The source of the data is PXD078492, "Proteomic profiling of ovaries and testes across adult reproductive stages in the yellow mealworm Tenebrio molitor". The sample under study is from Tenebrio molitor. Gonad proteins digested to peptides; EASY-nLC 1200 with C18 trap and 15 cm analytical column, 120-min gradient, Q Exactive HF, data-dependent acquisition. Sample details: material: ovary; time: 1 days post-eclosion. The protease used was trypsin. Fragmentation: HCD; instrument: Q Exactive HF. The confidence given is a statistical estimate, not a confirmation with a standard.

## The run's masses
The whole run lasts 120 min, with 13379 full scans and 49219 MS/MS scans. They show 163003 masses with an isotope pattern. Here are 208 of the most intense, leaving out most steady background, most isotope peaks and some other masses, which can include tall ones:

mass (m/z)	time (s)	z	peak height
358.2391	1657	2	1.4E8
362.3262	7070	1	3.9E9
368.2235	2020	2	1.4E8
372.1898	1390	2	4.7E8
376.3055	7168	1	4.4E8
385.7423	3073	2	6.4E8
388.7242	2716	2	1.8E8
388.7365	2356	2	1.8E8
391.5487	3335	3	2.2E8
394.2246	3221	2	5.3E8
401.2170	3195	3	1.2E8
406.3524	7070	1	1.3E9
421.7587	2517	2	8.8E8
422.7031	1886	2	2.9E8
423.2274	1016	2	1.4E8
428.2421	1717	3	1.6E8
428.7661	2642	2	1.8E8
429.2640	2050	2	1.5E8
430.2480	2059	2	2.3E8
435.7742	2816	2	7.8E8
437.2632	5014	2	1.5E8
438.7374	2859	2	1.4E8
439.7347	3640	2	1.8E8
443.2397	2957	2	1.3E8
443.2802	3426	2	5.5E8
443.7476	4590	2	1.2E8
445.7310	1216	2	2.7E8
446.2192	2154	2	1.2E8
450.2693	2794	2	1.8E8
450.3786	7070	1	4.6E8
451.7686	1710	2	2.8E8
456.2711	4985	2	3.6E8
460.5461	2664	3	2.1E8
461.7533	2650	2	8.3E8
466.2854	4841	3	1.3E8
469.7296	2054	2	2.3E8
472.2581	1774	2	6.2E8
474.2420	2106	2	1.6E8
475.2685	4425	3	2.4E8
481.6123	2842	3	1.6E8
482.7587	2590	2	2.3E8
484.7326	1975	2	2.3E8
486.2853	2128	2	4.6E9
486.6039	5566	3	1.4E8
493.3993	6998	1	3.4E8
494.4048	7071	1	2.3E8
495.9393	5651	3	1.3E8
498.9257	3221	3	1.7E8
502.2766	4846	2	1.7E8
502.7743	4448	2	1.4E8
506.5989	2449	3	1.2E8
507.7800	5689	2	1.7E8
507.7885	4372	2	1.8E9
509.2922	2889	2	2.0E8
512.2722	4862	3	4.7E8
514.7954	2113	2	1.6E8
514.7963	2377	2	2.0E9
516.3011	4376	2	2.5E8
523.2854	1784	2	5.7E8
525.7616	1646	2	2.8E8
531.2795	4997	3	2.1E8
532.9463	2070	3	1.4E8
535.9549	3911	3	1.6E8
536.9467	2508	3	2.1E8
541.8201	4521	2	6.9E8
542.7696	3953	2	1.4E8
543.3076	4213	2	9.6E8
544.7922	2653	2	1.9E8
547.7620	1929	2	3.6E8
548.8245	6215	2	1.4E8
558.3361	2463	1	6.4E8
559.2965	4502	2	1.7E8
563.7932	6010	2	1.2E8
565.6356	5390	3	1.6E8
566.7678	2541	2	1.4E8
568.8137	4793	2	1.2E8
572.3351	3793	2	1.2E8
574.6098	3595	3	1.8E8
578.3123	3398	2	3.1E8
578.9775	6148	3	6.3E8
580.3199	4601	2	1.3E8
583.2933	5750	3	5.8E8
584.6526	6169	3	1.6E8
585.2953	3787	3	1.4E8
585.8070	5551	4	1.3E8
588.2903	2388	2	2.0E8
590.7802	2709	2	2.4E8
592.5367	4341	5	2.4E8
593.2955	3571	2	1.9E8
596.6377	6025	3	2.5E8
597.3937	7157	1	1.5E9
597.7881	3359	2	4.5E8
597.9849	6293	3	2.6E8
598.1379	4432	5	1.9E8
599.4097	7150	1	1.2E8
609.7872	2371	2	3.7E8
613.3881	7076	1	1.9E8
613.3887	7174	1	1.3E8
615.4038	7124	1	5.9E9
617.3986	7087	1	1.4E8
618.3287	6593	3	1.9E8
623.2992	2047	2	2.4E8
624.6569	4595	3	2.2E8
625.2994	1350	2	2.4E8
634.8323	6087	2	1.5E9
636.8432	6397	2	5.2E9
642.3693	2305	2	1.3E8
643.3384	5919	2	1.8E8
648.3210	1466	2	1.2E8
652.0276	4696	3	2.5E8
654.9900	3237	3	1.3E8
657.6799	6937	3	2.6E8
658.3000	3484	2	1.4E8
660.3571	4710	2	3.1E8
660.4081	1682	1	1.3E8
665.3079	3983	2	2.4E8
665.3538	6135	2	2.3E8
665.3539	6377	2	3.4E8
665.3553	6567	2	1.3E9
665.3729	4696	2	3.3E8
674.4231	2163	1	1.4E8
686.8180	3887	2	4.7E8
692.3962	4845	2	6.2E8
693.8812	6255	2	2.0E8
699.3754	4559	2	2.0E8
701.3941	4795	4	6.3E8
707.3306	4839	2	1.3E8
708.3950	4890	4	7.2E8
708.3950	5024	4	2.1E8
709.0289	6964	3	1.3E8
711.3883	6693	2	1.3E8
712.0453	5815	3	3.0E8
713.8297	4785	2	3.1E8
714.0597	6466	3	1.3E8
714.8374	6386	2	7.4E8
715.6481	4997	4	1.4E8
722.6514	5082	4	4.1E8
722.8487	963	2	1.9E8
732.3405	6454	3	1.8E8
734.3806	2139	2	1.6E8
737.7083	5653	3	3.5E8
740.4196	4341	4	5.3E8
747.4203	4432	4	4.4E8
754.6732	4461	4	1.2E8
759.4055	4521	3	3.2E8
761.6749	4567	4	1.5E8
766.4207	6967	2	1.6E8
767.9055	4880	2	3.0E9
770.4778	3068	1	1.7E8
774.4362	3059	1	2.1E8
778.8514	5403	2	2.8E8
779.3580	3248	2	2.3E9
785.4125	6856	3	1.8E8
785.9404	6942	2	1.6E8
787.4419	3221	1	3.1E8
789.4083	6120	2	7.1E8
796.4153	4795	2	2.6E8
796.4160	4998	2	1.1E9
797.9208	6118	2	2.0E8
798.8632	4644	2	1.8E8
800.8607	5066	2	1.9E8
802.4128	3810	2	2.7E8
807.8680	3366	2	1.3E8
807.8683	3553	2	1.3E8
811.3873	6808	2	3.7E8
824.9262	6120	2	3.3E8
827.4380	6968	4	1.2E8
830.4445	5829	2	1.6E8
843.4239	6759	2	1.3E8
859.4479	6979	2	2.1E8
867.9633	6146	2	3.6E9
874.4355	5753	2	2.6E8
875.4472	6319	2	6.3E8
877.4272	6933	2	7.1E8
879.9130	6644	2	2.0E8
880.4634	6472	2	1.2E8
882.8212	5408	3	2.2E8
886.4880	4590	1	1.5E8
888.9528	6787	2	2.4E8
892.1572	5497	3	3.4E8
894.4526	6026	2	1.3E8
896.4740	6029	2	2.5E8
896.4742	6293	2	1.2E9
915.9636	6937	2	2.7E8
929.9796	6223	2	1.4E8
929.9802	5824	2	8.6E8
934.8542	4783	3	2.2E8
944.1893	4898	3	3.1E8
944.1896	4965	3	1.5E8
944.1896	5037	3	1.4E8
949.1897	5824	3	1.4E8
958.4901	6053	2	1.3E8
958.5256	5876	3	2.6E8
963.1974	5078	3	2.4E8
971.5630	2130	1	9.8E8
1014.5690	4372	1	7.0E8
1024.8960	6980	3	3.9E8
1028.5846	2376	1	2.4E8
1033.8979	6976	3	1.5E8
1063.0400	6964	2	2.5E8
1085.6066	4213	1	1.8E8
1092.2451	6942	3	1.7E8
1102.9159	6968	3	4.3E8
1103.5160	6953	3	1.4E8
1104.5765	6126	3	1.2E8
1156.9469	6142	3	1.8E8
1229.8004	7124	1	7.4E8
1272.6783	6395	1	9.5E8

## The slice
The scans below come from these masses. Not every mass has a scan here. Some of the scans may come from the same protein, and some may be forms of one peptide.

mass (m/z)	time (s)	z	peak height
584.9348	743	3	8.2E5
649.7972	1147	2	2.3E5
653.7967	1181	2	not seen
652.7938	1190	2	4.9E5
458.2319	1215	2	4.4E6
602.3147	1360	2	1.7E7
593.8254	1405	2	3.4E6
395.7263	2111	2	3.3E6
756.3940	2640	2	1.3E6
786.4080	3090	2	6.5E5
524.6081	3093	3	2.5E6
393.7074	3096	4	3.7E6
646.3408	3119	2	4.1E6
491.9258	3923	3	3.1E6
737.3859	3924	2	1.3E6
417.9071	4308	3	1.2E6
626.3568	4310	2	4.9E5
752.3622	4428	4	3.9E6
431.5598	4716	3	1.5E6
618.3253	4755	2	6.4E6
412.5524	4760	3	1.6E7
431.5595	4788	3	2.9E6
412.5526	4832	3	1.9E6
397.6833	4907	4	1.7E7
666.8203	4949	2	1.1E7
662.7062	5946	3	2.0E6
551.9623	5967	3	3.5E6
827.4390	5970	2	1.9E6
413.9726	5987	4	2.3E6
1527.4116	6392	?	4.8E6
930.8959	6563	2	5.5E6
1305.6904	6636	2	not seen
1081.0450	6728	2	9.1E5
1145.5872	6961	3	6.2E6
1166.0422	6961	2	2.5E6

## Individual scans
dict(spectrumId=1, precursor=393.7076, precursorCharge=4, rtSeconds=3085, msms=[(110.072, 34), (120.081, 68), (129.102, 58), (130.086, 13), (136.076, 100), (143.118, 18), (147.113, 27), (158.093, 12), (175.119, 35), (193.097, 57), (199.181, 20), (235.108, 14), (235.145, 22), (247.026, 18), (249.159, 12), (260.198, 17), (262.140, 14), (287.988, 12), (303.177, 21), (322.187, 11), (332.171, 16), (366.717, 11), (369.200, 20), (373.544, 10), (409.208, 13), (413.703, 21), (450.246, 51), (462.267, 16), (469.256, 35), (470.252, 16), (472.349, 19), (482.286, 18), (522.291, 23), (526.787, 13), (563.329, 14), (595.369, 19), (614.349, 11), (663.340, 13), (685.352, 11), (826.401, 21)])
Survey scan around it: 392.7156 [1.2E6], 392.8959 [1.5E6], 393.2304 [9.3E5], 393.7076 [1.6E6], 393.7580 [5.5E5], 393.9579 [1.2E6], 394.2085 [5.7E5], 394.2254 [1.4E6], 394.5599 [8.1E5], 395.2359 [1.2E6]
Annotation: 175.119 y1 +R | 369.200 y3 +GH | 482.286 y4 +I | 595.369 y5 +L | 366.717 y6^2 +H | 158.093 y1-NH3 | 193.097 a2 | 110.072 immonium H | 136.076 immonium Y
Candidates:
1. GYIQTNYHLIGHR | good, 90%

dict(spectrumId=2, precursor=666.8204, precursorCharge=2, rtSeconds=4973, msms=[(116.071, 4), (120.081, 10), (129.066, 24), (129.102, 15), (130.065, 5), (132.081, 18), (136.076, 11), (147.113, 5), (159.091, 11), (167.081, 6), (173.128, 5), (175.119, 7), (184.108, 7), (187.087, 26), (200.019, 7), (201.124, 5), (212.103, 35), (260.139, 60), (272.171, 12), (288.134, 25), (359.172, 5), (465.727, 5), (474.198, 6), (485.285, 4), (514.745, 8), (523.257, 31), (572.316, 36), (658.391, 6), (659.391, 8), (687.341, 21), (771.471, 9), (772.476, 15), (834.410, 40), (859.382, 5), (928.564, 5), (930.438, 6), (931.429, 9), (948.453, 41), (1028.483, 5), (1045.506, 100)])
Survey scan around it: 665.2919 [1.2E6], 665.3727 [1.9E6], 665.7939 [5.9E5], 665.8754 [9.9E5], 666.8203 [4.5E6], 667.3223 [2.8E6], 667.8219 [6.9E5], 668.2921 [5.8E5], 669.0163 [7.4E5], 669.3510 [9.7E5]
Annotation: 116.071 y1 +P | 272.171 y2 +R | 485.285 y4 +NV | 572.316 y5 +S | 687.341 y6 +D | 834.410 y7 +F | 948.453 y8 +N | 1045.506 y9 +P | 523.257 y9^2 | 288.134 b2 +TW | 930.438 y8-H2O | 931.429 y8-NH3 | 465.727 y8-H2O^2 | 1028.483 y9-NH3 | 514.745 y9-NH3^2 | 260.139 a2 | 184.108 int. PN-CO | 212.103 int. PN | 359.172 int. PNF | 474.198 int. PNFD | 120.081 immonium F | 159.091 immonium W
Candidates:
1. TWPNFDSNVRP | firm, 99%

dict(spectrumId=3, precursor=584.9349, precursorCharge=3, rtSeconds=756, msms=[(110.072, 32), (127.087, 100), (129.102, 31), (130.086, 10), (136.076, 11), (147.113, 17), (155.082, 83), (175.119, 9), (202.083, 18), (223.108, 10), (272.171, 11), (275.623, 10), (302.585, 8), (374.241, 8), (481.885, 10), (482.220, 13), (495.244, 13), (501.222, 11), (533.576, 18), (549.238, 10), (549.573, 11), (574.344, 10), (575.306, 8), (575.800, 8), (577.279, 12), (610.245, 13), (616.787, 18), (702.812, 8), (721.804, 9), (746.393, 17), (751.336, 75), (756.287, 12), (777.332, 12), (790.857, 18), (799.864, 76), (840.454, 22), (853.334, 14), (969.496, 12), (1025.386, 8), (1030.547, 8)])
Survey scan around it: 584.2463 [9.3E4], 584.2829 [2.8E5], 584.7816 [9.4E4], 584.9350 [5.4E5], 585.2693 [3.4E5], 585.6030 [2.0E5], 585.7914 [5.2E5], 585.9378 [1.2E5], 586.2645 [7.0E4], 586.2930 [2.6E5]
Annotation: no assignments
Candidates: no reliable match

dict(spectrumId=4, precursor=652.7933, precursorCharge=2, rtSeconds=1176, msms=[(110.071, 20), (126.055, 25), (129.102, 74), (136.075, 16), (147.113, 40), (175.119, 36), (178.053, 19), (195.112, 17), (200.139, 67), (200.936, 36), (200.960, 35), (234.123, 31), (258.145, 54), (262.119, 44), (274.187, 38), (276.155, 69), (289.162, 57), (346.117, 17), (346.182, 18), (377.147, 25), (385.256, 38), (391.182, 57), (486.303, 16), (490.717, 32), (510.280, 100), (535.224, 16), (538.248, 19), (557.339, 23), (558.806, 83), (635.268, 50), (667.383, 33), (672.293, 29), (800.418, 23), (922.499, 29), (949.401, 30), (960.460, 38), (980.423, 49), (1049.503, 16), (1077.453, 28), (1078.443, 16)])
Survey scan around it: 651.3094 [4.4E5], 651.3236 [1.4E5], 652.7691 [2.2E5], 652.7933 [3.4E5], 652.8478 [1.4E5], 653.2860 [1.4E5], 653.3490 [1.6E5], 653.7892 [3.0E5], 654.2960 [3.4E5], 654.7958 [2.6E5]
Annotation: 175.119 y1 +R | 289.162 y2 +N | 535.224 y4 +MD | 672.293 y5 +H | 949.401 y7 +NY | 1077.453 y8 +Q | 200.139 a2 | 110.071 immonium H | 136.075 immonium Y
Candidates:
1. NIQNYHMDNR | firm, 99%

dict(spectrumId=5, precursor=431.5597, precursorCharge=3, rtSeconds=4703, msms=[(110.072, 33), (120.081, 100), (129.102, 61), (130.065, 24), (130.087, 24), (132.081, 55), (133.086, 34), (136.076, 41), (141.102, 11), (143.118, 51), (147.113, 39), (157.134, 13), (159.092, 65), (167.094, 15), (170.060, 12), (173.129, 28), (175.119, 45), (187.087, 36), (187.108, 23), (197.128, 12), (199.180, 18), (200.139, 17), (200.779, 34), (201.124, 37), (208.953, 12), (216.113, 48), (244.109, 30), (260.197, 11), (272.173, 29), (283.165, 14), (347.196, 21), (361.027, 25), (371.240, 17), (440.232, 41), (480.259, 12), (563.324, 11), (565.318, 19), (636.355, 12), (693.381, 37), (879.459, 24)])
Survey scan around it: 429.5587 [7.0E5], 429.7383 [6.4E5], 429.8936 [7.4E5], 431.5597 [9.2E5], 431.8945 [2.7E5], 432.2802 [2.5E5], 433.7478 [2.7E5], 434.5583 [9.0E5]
Annotation: 175.119 y1 +R | 272.173 y2 +P | 371.240 y3 +V | 565.318 y4 +H[+57.0215] | 283.165 y4^2 | 636.355 y5 +A | 693.381 y6 +G | 347.196 y6^2 | 879.459 y7 +W | 440.232 y7^2 | 244.109 b2 +GW | 216.113 a2 | 110.072 immonium H | 159.092 immonium W
Candidates:
1. GWGIWGAH[+57.0215]VPR | good, 90%

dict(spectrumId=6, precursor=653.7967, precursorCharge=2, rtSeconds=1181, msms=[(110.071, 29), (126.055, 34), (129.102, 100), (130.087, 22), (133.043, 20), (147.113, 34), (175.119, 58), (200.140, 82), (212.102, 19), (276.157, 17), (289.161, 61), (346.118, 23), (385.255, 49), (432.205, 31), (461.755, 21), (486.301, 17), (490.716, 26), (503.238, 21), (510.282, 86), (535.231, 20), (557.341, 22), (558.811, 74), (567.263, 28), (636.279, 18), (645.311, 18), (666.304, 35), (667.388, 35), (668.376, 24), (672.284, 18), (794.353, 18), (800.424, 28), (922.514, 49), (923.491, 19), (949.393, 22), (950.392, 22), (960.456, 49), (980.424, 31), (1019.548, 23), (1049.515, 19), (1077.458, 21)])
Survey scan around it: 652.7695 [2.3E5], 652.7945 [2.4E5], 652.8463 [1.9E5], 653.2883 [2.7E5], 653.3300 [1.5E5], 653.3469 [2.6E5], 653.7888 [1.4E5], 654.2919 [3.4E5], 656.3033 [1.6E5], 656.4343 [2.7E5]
Annotation: 175.119 y1 +R | 289.161 y2 +N | 535.231 y4 +MD | 672.284 y5 +H | 949.393 y7 +NY | 1077.458 y8 +Q | 200.140 a2 | 110.071 immonium H | 950.392 y7 13C
Candidates:
1. NIQNYHMDNR as its M+2 isotope | firm, 99%

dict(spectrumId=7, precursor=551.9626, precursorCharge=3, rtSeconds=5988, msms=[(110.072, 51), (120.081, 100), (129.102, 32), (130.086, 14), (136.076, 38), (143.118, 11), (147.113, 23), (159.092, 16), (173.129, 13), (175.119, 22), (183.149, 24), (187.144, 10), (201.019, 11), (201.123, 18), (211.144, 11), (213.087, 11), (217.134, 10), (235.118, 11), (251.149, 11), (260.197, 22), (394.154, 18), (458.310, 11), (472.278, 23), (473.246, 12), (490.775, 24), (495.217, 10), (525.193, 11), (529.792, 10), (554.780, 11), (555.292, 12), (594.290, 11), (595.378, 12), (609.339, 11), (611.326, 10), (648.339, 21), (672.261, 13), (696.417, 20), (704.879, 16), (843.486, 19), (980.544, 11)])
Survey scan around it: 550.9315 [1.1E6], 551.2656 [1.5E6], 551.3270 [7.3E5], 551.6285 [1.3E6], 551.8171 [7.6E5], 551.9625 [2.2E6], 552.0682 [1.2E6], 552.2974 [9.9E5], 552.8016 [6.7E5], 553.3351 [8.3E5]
Annotation: 175.119 y1 +R | 458.310 y4 +LVA | 696.417 y6 +TH | 843.486 y7 +F | 980.544 y8 +H | 490.775 y8^2 | 555.292 y9^2 +E | 648.339 y10^2 +W | 704.879 y11^2 +L | 217.134 a2 | 183.149 int. PL-CO | 211.144 int. PL | 251.149 int. HL | 110.072 immonium H | 120.081 immonium F | 159.092 immonium W
Candidates:
1. FPLWEHFTHLVAR as its M+1 isotope | firm, 99%

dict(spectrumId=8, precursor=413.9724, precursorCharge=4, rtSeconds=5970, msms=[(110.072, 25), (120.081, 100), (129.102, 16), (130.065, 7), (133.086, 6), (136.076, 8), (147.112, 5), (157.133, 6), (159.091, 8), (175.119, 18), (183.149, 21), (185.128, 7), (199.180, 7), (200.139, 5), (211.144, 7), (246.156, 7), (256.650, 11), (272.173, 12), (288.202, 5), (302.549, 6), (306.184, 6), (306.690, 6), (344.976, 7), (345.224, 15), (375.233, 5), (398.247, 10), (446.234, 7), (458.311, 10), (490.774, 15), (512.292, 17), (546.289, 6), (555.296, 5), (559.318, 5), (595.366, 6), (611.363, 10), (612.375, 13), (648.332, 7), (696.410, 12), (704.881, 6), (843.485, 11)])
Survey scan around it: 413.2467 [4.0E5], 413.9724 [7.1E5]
Annotation: 175.119 y1 +R | 246.156 y2 +A | 345.224 y3 +V | 458.311 y4 +L | 595.366 y5 +H | 696.410 y6 +T | 843.485 y7 +F | 490.774 y8^2 +H | 555.296 y9^2 +E | 648.332 y10^2 +W | 704.881 y11^2 +L | 546.289 y9-H2O^2 | 183.149 int. PL-CO | 211.144 int. PL | 110.072 immonium H | 120.081 immonium F | 159.091 immonium W
Candidates:
1. FPLWEHFTHLVAR | firm, 99%

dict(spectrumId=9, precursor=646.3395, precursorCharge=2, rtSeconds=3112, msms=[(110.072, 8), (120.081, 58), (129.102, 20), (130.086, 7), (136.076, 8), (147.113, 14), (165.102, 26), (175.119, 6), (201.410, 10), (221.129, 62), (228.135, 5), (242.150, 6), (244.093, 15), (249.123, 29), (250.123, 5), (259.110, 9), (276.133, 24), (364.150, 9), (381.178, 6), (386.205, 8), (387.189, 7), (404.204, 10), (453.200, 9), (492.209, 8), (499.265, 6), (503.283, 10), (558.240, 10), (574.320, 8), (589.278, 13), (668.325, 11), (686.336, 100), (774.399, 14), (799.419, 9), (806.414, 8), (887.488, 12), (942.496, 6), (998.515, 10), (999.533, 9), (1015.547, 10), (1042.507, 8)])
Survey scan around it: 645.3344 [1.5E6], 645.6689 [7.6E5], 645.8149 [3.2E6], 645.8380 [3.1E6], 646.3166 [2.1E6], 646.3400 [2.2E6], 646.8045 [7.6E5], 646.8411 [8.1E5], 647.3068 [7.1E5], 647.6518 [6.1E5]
Annotation: no assignments
Candidates: unidentified
A peptide near this m/z would explain some peaks: TFDQLPPEESK (2+, m/z 645.81): 147.113 y1 | 249.123 b2 | 364.150 b3 | 492.209 b4 | 686.336 y6 | 799.419 y7 | 1042.507 y9

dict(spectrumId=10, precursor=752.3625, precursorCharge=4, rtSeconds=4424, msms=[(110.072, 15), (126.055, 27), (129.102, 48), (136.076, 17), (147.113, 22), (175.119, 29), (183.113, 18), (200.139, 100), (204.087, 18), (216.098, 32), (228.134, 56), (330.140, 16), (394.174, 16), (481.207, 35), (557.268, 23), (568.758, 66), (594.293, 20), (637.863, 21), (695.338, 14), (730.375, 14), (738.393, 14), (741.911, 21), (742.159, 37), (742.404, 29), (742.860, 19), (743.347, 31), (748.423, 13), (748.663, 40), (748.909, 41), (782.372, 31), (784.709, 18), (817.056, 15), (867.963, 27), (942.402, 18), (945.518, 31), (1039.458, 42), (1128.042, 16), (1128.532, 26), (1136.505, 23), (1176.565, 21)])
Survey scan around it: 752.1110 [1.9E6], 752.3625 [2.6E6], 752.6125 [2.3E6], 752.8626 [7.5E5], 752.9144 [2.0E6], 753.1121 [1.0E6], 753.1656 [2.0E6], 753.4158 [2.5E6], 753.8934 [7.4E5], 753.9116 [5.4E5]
Annotation: 147.113 y1 +K | 394.174 y3 +SC[+57.0215] | 481.207 y4 +S | 594.293 y5 +L | 695.338 y6 +T | 782.372 y7 +S | 942.402 y8 +C[+57.0215] | 1039.458 y9 +P | 1136.505 y10 +P | 568.758 y10^2 | 1128.042 y20^2 | 1176.565 y21^2 +P | 784.709 y21^3 | 817.056 y22^3 +P | 228.134 b2 +NL | 557.268 b5 +SQN | 129.102 y1-H2O | 200.139 a2 | 216.098 int. SQ | 330.140 int. SQN | 110.072 immonium H
Candidates:
1. NLSQNPPPFVVVHHSDTPPC[+57.0215]STLSSC[+57.0215]K as its M+1 isotope | firm, 99%

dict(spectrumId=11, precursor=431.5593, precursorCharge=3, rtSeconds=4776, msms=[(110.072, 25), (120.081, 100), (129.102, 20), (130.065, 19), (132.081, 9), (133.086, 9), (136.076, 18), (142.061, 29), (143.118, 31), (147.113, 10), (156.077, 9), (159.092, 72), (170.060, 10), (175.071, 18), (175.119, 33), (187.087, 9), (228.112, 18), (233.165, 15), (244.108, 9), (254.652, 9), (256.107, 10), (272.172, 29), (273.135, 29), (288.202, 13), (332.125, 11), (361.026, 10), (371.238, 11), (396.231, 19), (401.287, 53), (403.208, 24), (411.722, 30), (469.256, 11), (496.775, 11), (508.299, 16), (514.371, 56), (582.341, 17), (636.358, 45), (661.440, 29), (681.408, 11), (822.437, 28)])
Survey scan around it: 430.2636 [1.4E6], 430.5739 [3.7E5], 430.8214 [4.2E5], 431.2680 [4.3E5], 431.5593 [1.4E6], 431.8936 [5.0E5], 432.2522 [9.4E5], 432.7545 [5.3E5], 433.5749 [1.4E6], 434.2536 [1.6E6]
Annotation: no assignments
Candidates: no reliable match

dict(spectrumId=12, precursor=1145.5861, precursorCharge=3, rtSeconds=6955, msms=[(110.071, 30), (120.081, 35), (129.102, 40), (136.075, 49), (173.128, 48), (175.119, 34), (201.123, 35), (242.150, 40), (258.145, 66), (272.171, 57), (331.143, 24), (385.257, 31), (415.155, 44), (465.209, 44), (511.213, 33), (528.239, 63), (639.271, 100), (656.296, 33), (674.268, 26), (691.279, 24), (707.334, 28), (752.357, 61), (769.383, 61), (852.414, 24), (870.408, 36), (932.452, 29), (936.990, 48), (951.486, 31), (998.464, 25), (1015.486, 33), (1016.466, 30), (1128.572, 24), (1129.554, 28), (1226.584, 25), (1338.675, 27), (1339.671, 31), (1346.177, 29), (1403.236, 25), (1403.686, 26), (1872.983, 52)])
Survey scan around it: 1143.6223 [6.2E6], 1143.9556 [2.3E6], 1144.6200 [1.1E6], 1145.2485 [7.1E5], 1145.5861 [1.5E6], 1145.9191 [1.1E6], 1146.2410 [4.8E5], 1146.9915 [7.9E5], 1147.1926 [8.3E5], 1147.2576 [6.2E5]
Annotation: 465.209 y4 | 1872.983 y17 | 936.990 y17^2 | 1346.177 y24^2 | 201.123 b2 +SI | 258.145 b3 +G | 129.102 y1-H2O | 173.128 a2 | 331.143 int. GIC[+57.0215] | 120.081 immonium F
Candidates:
1. SIGIC[+57.0215]VIGDFQNEKPPTTQLNTLESLISC[+57.0215]AK as its M+1 isotope | tentative, 60%

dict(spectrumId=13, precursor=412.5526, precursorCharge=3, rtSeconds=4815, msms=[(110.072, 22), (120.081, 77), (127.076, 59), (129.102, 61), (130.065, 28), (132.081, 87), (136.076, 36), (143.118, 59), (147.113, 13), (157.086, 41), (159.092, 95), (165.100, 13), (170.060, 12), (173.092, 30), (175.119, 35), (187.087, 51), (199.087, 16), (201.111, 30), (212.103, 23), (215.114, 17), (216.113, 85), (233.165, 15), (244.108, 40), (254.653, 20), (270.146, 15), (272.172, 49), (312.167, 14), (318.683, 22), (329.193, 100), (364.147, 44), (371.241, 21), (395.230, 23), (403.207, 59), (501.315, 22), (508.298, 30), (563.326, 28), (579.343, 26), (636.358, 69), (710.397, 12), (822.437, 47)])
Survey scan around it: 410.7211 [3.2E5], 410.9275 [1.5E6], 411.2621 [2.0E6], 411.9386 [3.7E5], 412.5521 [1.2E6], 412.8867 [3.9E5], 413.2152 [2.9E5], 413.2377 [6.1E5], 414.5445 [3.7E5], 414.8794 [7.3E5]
Relative to scan 5, this peptide measures about 57.02 Da lighter. Recurring here: that scan's b2, y1, y2 and y3. Moved by the same mass, divided by the ion's charge: that scan's y4 to 508.298, y4^2 to 254.653, y6 to 636.358, y6^2 to 318.683, y7 to 822.437.
Annotation: 175.119 y1 +R | 272.172 y2 +P | 371.241 y3 +V | 508.298 y4 +H | 254.653 y4^2 | 636.358 y6 +GA | 318.683 y6^2 | 822.437 y7 +W | 244.108 b2 +GW | 403.207 y7-NH3^2 | 216.113 a2 | 110.072 immonium H | 159.092 immonium W
Candidates:
1. GWGIWGAHVPR | firm, 99%

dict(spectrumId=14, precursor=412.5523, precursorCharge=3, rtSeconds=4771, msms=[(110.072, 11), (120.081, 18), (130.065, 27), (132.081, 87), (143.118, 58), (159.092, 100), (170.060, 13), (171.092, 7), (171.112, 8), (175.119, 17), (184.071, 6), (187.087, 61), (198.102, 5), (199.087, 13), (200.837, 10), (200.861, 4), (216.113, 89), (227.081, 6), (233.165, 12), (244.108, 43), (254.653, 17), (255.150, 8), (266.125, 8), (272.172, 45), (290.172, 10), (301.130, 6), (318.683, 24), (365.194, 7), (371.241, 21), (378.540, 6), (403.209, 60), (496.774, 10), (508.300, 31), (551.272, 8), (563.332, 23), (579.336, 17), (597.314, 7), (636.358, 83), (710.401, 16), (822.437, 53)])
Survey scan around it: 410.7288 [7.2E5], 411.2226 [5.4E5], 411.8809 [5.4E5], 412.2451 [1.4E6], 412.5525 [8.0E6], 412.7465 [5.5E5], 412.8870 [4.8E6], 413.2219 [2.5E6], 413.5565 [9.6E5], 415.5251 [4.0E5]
Same precursor as scan 13. Recurring here: that scan's y1, y2, y3, y4, y4^2, y6, y6^2 and y7.
Annotation: 175.119 y1 +R | 272.172 y2 +P | 371.241 y3 +V | 508.300 y4 +H | 254.653 y4^2 | 579.336 y5 +A | 290.172 y5^2 | 636.358 y6 +G | 318.683 y6^2 | 822.437 y7 +W | 496.774 y9^2 +GI | 244.108 b2 +GW | 301.130 b3 +G | 403.209 y7-NH3^2 | 216.113 a2 | 143.118 int. GI-CO | 171.112 int. GI | 266.125 int. GAH | 365.194 int. GAHV | 110.072 immonium H | 159.092 immonium W
Candidates:
1. GWGIWGAHVPR | firm, 99%

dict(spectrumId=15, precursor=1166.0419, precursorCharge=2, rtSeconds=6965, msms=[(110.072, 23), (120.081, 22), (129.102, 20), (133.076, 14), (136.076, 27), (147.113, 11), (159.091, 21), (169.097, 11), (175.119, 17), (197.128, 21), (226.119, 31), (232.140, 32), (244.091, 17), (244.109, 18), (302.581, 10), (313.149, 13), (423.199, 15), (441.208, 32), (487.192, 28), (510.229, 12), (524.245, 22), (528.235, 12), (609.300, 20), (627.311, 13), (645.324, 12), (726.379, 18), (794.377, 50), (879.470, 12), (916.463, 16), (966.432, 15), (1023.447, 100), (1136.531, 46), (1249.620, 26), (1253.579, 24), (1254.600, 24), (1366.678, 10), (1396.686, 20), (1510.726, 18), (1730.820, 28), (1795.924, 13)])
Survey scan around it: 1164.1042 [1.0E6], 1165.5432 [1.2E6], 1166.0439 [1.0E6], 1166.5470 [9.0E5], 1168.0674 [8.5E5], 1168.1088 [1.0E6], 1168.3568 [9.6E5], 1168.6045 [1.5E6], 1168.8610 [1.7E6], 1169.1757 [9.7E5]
Annotation: 175.119 y1 +R | 232.140 y2 +G | 524.245 y4 +YE | 794.377 y7 +GNV | 966.432 y9 +GD | 1023.447 y10 +G | 1136.531 y11 +I | 1249.620 y12 +L | 1396.686 y13 +F | 1510.726 y14 +N | 1730.820 y16 +GY | 244.109 b2 +GW | 487.192 b4 +QD | 244.091 int. QD | 120.081 immonium F | 136.076 immonium Y | 159.091 immonium W
Candidates:
1. GWQDIGYNFLIGGDGNVYEGR as its M+1 isotope | firm, 98%

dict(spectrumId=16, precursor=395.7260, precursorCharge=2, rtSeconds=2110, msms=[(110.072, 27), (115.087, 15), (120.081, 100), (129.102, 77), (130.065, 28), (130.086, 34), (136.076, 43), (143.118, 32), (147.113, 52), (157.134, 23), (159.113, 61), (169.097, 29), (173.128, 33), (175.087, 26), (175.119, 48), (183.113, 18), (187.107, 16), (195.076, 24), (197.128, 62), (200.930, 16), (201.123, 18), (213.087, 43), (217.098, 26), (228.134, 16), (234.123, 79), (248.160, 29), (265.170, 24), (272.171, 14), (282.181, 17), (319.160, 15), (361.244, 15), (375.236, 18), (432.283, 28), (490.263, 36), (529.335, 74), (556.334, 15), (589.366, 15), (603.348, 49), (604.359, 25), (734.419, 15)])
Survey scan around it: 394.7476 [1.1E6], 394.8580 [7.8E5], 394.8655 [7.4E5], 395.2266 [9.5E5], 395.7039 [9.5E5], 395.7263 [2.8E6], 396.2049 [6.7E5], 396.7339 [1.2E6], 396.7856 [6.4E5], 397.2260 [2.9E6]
Annotation: 147.113 y1 +K | 248.160 y2 +T | 361.244 y3 +I | 432.283 y4 +A | 529.335 y5 +P | 265.170 y5^2 | 129.102 y1-H2O | 130.086 y1-NH3 | 234.123 a2 | 282.181 int. PAI | 120.081 immonium F
Candidates:
1. NFPAITK | good, 95%

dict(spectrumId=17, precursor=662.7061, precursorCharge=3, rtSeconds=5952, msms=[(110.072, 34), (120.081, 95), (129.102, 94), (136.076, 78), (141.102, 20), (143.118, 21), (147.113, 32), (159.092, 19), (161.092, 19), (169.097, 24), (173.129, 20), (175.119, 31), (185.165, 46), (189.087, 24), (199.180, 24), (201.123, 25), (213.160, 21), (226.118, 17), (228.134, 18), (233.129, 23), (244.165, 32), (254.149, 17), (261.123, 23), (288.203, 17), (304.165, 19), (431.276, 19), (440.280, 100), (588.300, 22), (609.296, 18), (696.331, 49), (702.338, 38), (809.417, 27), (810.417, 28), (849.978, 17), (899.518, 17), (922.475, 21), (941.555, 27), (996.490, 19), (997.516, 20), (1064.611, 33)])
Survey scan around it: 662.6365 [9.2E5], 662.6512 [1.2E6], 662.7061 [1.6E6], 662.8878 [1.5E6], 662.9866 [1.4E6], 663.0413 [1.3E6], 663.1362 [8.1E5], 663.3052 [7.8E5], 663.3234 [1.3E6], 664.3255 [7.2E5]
Annotation: 147.113 y1 +K | 609.296 y6 | 696.331 y7 +S | 809.417 y8 +L | 849.978 y16^2 | 899.518 y17^2 +V | 189.087 b2 +TS | 1064.611 b10 | 129.102 y1-H2O | 161.092 a2 | 120.081 immonium F | 810.417 y8 13C
Candidates:
1. TSVEVRPPVVILSGFGNSK | good, 90%

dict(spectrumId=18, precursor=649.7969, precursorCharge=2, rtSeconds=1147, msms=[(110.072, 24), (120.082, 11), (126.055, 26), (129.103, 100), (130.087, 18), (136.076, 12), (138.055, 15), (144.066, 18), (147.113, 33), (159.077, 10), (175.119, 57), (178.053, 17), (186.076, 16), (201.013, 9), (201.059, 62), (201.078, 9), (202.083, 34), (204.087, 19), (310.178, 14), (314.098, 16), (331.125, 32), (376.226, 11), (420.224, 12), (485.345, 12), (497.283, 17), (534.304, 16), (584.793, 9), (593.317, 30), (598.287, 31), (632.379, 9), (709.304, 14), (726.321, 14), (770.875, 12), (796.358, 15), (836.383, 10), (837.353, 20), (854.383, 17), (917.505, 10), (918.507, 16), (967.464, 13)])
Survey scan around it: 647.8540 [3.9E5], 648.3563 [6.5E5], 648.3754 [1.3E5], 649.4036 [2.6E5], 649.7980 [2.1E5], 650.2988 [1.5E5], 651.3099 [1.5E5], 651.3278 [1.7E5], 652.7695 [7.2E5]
Annotation: 147.113 y1 +K | 310.178 y2 +Y | 726.321 y5 +QC[+57.0215]Q | 854.383 y6 +Q | 967.464 y7 +I | 202.083 b2 +SN | 331.125 b3 +E | 129.103 y1-H2O | 130.087 y1-NH3 | 420.224 y3-H2O | 709.304 y5-NH3 | 837.353 y6-NH3 | 314.098 b3-NH3 | 136.076 immonium Y
Candidates:
1. SNEIQQC[+57.0215]QYK as its M+1 isotope | firm, 99%

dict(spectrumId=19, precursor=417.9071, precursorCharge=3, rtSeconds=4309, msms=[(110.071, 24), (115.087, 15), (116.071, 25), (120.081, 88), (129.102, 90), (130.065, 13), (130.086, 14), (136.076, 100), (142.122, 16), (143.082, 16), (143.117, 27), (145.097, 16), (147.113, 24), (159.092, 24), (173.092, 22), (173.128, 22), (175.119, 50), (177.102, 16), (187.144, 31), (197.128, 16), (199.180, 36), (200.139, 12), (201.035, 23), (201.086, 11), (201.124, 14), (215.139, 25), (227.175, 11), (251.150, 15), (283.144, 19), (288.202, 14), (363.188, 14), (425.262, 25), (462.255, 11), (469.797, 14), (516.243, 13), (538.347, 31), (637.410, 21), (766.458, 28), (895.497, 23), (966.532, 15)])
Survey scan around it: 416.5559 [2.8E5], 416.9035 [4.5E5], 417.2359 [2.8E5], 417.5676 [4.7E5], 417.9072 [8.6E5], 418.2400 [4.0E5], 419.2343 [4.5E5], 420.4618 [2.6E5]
Annotation: 175.119 y1 +R | 288.202 y2 +L | 425.262 y3 +H | 538.347 y4 +L | 637.410 y5 +V | 766.458 y6 +E | 895.497 y7 +E | 966.532 y8 +A | 215.139 b2 +LT | 197.128 b2-H2O | 187.144 a2 | 110.071 immonium H
Candidates:
1. LTAAEEVLHLR | firm, 99%

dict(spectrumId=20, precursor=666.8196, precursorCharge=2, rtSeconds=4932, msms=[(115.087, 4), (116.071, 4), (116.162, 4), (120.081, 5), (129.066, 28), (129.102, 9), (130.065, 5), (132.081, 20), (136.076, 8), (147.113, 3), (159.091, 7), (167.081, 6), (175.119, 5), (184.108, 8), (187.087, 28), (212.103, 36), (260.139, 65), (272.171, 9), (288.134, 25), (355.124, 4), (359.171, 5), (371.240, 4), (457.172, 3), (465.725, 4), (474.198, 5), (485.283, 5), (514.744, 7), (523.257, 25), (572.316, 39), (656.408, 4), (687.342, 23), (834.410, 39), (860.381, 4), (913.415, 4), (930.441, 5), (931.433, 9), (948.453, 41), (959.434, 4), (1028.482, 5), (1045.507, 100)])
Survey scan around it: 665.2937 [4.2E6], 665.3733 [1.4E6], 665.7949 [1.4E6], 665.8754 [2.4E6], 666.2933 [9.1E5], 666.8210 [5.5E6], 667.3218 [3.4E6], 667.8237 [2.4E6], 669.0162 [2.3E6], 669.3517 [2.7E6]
Same precursor as scan 2. The peaks in common include scan 2's y2, y4, y5, y6, y7, y8, y9 and y9^2.
Annotation: 116.071 y1 +P | 272.171 y2 +R | 371.240 y3 +V | 485.283 y4 +N | 572.316 y5 +S | 687.342 y6 +D | 834.410 y7 +F | 948.453 y8 +N | 1045.507 y9 +P | 523.257 y9^2 | 288.134 b2 +TW | 930.441 y8-H2O | 931.433 y8-NH3 | 465.725 y8-H2O^2 | 1028.482 y9-NH3 | 514.744 y9-NH3^2 | 260.139 a2 | 184.108 int. PN-CO | 212.103 int. PN | 359.171 int. PNF | 474.198 int. PNFD | 120.081 immonium F | 159.091 immonium W
Candidates:
1. TWPNFDSNVRP | firm, 99%

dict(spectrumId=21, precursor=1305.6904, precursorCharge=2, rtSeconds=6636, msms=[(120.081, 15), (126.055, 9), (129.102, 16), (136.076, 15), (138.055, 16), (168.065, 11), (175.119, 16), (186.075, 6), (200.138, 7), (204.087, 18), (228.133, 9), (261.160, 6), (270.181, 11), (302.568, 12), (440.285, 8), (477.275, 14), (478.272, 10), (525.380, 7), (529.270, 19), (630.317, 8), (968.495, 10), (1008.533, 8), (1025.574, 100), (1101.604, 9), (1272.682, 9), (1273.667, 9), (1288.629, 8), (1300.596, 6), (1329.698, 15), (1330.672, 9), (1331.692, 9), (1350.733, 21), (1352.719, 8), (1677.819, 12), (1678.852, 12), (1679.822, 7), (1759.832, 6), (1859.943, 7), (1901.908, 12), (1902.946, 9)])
Annotation: 175.119 y1 +R | 529.270 y5 | 630.317 y6 +T | 1025.574 y10 | 1350.733 y13 +PLD | 1677.819 y16 +PDD | 270.181 b3 +GLV | 440.285 b5 +LG | 1008.533 y10-NH3 | 136.076 immonium Y
Candidates:
1. GLVLGLYTNPDDPLDPGKLTPAGER as its M+2 isotope | good, 90%

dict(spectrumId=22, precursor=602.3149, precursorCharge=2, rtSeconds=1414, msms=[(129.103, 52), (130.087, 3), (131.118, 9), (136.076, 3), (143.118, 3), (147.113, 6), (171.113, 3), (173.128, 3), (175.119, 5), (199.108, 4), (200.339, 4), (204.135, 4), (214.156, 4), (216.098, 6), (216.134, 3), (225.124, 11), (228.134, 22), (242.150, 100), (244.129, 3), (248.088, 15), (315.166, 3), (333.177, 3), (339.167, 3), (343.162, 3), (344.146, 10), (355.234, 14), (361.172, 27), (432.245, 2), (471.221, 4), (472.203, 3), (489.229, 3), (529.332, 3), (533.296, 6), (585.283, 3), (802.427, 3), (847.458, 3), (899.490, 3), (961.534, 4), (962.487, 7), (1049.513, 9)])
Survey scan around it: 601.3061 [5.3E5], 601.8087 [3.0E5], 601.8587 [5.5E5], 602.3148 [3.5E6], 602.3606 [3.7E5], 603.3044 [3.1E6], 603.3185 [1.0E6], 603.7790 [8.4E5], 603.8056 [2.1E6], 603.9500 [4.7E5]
Annotation: 147.113 y1 +K | 529.332 y5 | 802.427 y8 +DAS | 899.490 y9 +P | 216.098 b2 +TN | 129.103 y1-H2O | 130.087 y1-NH3
Candidates:
1. TNSPDASPSVVK as its M+2 isotope | fair, 70%

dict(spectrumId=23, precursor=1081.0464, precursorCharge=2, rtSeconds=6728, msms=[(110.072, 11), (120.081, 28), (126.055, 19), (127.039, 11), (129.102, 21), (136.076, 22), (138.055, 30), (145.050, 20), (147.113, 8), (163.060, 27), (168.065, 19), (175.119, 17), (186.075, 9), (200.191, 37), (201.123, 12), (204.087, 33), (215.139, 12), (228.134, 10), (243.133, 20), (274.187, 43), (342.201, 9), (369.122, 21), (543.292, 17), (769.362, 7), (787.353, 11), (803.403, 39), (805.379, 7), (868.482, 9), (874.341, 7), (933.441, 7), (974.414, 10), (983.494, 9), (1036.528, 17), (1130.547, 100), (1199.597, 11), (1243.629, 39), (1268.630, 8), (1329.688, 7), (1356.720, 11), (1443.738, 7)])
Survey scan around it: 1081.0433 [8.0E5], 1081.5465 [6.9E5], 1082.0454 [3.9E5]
Annotation: 175.119 y1 +R | 274.187 y2 +V | 543.292 y5 +PGD | 803.403 y7 +PY | 1130.547 y10 +PTE | 1243.629 y11 +L | 1356.720 y12 +I | 1443.738 y13 +S | 243.133 b2 +EI | 342.201 b3 +V | 805.379 b7 | 787.353 b7-H2O | 215.139 a2 | 201.123 int. SI | 120.081 immonium F | 136.076 immonium Y
Candidates:
1. EIVFDNSILPTEPYPGDVR | firm, 99%

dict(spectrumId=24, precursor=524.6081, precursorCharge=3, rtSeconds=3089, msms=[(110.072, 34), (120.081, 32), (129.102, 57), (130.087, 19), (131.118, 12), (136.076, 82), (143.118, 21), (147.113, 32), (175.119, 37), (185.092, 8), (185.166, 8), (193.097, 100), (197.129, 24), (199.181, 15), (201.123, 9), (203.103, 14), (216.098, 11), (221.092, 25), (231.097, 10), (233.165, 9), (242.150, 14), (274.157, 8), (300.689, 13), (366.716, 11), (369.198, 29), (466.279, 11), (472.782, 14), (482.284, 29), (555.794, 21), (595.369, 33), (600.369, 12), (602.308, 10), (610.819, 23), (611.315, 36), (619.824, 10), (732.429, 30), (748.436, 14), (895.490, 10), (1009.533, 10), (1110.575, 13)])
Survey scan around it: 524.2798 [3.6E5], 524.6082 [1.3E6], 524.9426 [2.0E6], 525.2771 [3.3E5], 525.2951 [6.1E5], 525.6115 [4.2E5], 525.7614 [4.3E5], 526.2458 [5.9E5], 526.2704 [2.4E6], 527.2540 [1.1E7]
Same neutral mass as scan 1, at another charge and at about the same time. The peaks in common include that scan's y1, y3, y4, y5 and y6^2.
Annotation: 175.119 y1 +R | 369.198 y3 +GH | 482.284 y4 +I | 595.369 y5 +L | 732.429 y6 +H | 366.716 y6^2 | 895.490 y7 +Y | 1009.533 y8 +N | 1110.575 y9 +T | 555.794 y9^2 | 619.824 y10^2 +Q | 221.092 b2 +GY | 602.308 b10^2 | 610.819 y10-H2O^2 | 611.315 y10-NH3^2 | 193.097 a2 | 216.098 int. TN | 242.150 int. IQ | 110.072 immonium H | 136.076 immonium Y
Candidates:
1. GYIQTNYHLIGHR | firm, 99%

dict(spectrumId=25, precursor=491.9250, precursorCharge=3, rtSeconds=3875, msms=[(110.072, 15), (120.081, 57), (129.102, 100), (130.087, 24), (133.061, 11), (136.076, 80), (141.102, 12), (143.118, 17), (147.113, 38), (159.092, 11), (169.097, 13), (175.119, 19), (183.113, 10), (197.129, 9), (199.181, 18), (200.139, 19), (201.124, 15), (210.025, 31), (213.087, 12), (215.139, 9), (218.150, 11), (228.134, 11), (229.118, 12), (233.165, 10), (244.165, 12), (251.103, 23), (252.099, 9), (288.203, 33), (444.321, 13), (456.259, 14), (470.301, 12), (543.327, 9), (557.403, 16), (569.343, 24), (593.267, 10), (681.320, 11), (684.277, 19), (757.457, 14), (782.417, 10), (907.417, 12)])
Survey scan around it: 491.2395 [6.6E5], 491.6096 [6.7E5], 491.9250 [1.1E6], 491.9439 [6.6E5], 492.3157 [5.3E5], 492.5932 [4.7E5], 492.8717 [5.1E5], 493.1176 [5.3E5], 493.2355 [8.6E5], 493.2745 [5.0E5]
Annotation: 175.119 y1 +R | 288.203 y2 +I | 681.320 y5 +DYD | 907.417 y7 +PE | 218.150 b4-NH3^2 | 199.181 a2 | 136.076 immonium Y
Candidates:
1. ILKPDPEDYDIR | good, 90%

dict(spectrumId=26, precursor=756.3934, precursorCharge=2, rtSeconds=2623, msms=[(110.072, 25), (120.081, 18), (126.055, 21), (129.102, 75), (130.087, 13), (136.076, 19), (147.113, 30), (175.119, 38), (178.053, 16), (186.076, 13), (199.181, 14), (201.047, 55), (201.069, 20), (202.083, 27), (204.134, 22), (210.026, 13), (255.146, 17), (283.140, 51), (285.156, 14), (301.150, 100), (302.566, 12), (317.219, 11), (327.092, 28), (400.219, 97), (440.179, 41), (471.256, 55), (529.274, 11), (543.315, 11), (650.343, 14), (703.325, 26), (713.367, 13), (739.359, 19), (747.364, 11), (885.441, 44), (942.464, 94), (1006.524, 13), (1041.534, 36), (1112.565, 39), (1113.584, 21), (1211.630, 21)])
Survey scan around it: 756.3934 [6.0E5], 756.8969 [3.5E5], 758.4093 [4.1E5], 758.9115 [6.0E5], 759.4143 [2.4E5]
Annotation: no assignments
Candidates: unassigned

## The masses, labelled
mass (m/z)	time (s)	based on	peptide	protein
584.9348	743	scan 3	no label	-
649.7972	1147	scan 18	SNEIQQC[+57.0215]QYK as its M+1 isotope	Uncharacterized protein (A0A8J6H6W8)
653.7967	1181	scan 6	NIQNYHMDNR as its M+2 isotope	PGRP-SC2
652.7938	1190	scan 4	NIQNYHMDNR	PGRP-SC2
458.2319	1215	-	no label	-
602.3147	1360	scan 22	TNSPDASPSVVK as its M+2 isotope (uncertain)	Uncharacterized protein (A0A8J6H6W8), if the peptide is right
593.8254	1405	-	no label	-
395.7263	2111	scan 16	NFPAITK	Uncharacterized protein (A0A8J6H6W8)
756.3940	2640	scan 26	no label	-
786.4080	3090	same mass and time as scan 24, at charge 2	GYIQTNYHLIGHR	PGRP-SC2
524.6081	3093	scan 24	GYIQTNYHLIGHR	PGRP-SC2
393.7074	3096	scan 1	GYIQTNYHLIGHR	PGRP-SC2
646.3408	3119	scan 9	no label	-
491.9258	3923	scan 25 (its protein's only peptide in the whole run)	ILKPDPEDYDIR	CRAL-TRIO domain-containing protein (A0A8J6HB49) (rests on one peptide)
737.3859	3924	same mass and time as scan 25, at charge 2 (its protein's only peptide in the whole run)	ILKPDPEDYDIR	CRAL-TRIO domain-containing protein (A0A8J6HB49) (rests on one peptide)
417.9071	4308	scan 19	LTAAEEVLHLR	Mff-like domain-containing protein (A0A8J6HKA0)
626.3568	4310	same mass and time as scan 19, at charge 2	LTAAEEVLHLR	Mff-like domain-containing protein (A0A8J6HKA0)
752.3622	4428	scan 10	NLSQNPPPFVVVHHSDTPPC[+57.0215]STLSSC[+57.0215]K as its M+1 isotope	PGRP-SC2
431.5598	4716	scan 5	GWGIWGAH[+57.0215]VPR	PGRP-SC2
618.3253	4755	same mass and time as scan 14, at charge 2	GWGIWGAHVPR	PGRP-SC2
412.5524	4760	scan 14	GWGIWGAHVPR	PGRP-SC2
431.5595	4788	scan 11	no label	-
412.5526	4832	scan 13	GWGIWGAHVPR	PGRP-SC2
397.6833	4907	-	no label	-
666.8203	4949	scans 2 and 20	TWPNFDSNVRP	PGRP-SC2
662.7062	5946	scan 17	TSVEVRPPVVILSGFGNSK	Uncharacterized protein (A0A8J6H6W8)
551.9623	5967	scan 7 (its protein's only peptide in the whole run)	FPLWEHFTHLVAR as its M+1 isotope	Cytosol aminopeptidase (A0A8J6HBM8) (rests on one peptide)
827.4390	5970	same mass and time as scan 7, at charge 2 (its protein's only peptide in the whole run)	FPLWEHFTHLVAR as its M+1 isotope	Cytosol aminopeptidase (A0A8J6HBM8) (rests on one peptide)
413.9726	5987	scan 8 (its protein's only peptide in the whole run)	FPLWEHFTHLVAR	Cytosol aminopeptidase (A0A8J6HBM8) (rests on one peptide)
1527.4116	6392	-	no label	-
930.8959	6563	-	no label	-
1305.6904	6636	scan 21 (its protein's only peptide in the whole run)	GLVLGLYTNPDDPLDPGKLTPAGER as its M+2 isotope	Cytosol aminopeptidase (A0A8J6HBM8) (rests on one peptide)
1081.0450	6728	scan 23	EIVFDNSILPTEPYPGDVR	Mff-like domain-containing protein (A0A8J6HKA0)
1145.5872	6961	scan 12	SIGIC[+57.0215]VIGDFQNEKPPTTQLNTLESLISC[+57.0215]AK as its M+1 isotope (uncertain)	PGRP-SC2, if the peptide is right
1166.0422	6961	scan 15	GWQDIGYNFLIGGDGNVYEGR as its M+1 isotope	PGRP-SC2

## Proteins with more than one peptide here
- Scans 1, 2, 4, 5, 6, 10, 13, 14, 15, 20 and 24: 6 peptides of Peptidoglycan-recognition protein (PGRP-SC2, E2RYF5). These scans cover residues 38-64, 69-110, 148-160 and 178-188 of its 188 residues. Scan 12 may belong here too.
- Scans 7, 8 and 21: 2 peptides of Cytosol aminopeptidase (GEV33_006945, A0A8J6HBM8). These scans cover residues 55-79 and 452-464 of its 544 residues.
- Scans 16, 17 and 18: 3 peptides of Uncharacterized protein (GEV33_013440, A0A8J6H6W8). These scans cover residues 356-365, 805-811 and 966-984 of its 1059 residues. Scan 22 may belong here too.
- Scans 19 and 23: 2 peptides of Mff-like domain-containing protein (GEV33_006926, A0A8J6HKA0). These scans cover residues 79-97 and 160-170 of its 216 residues.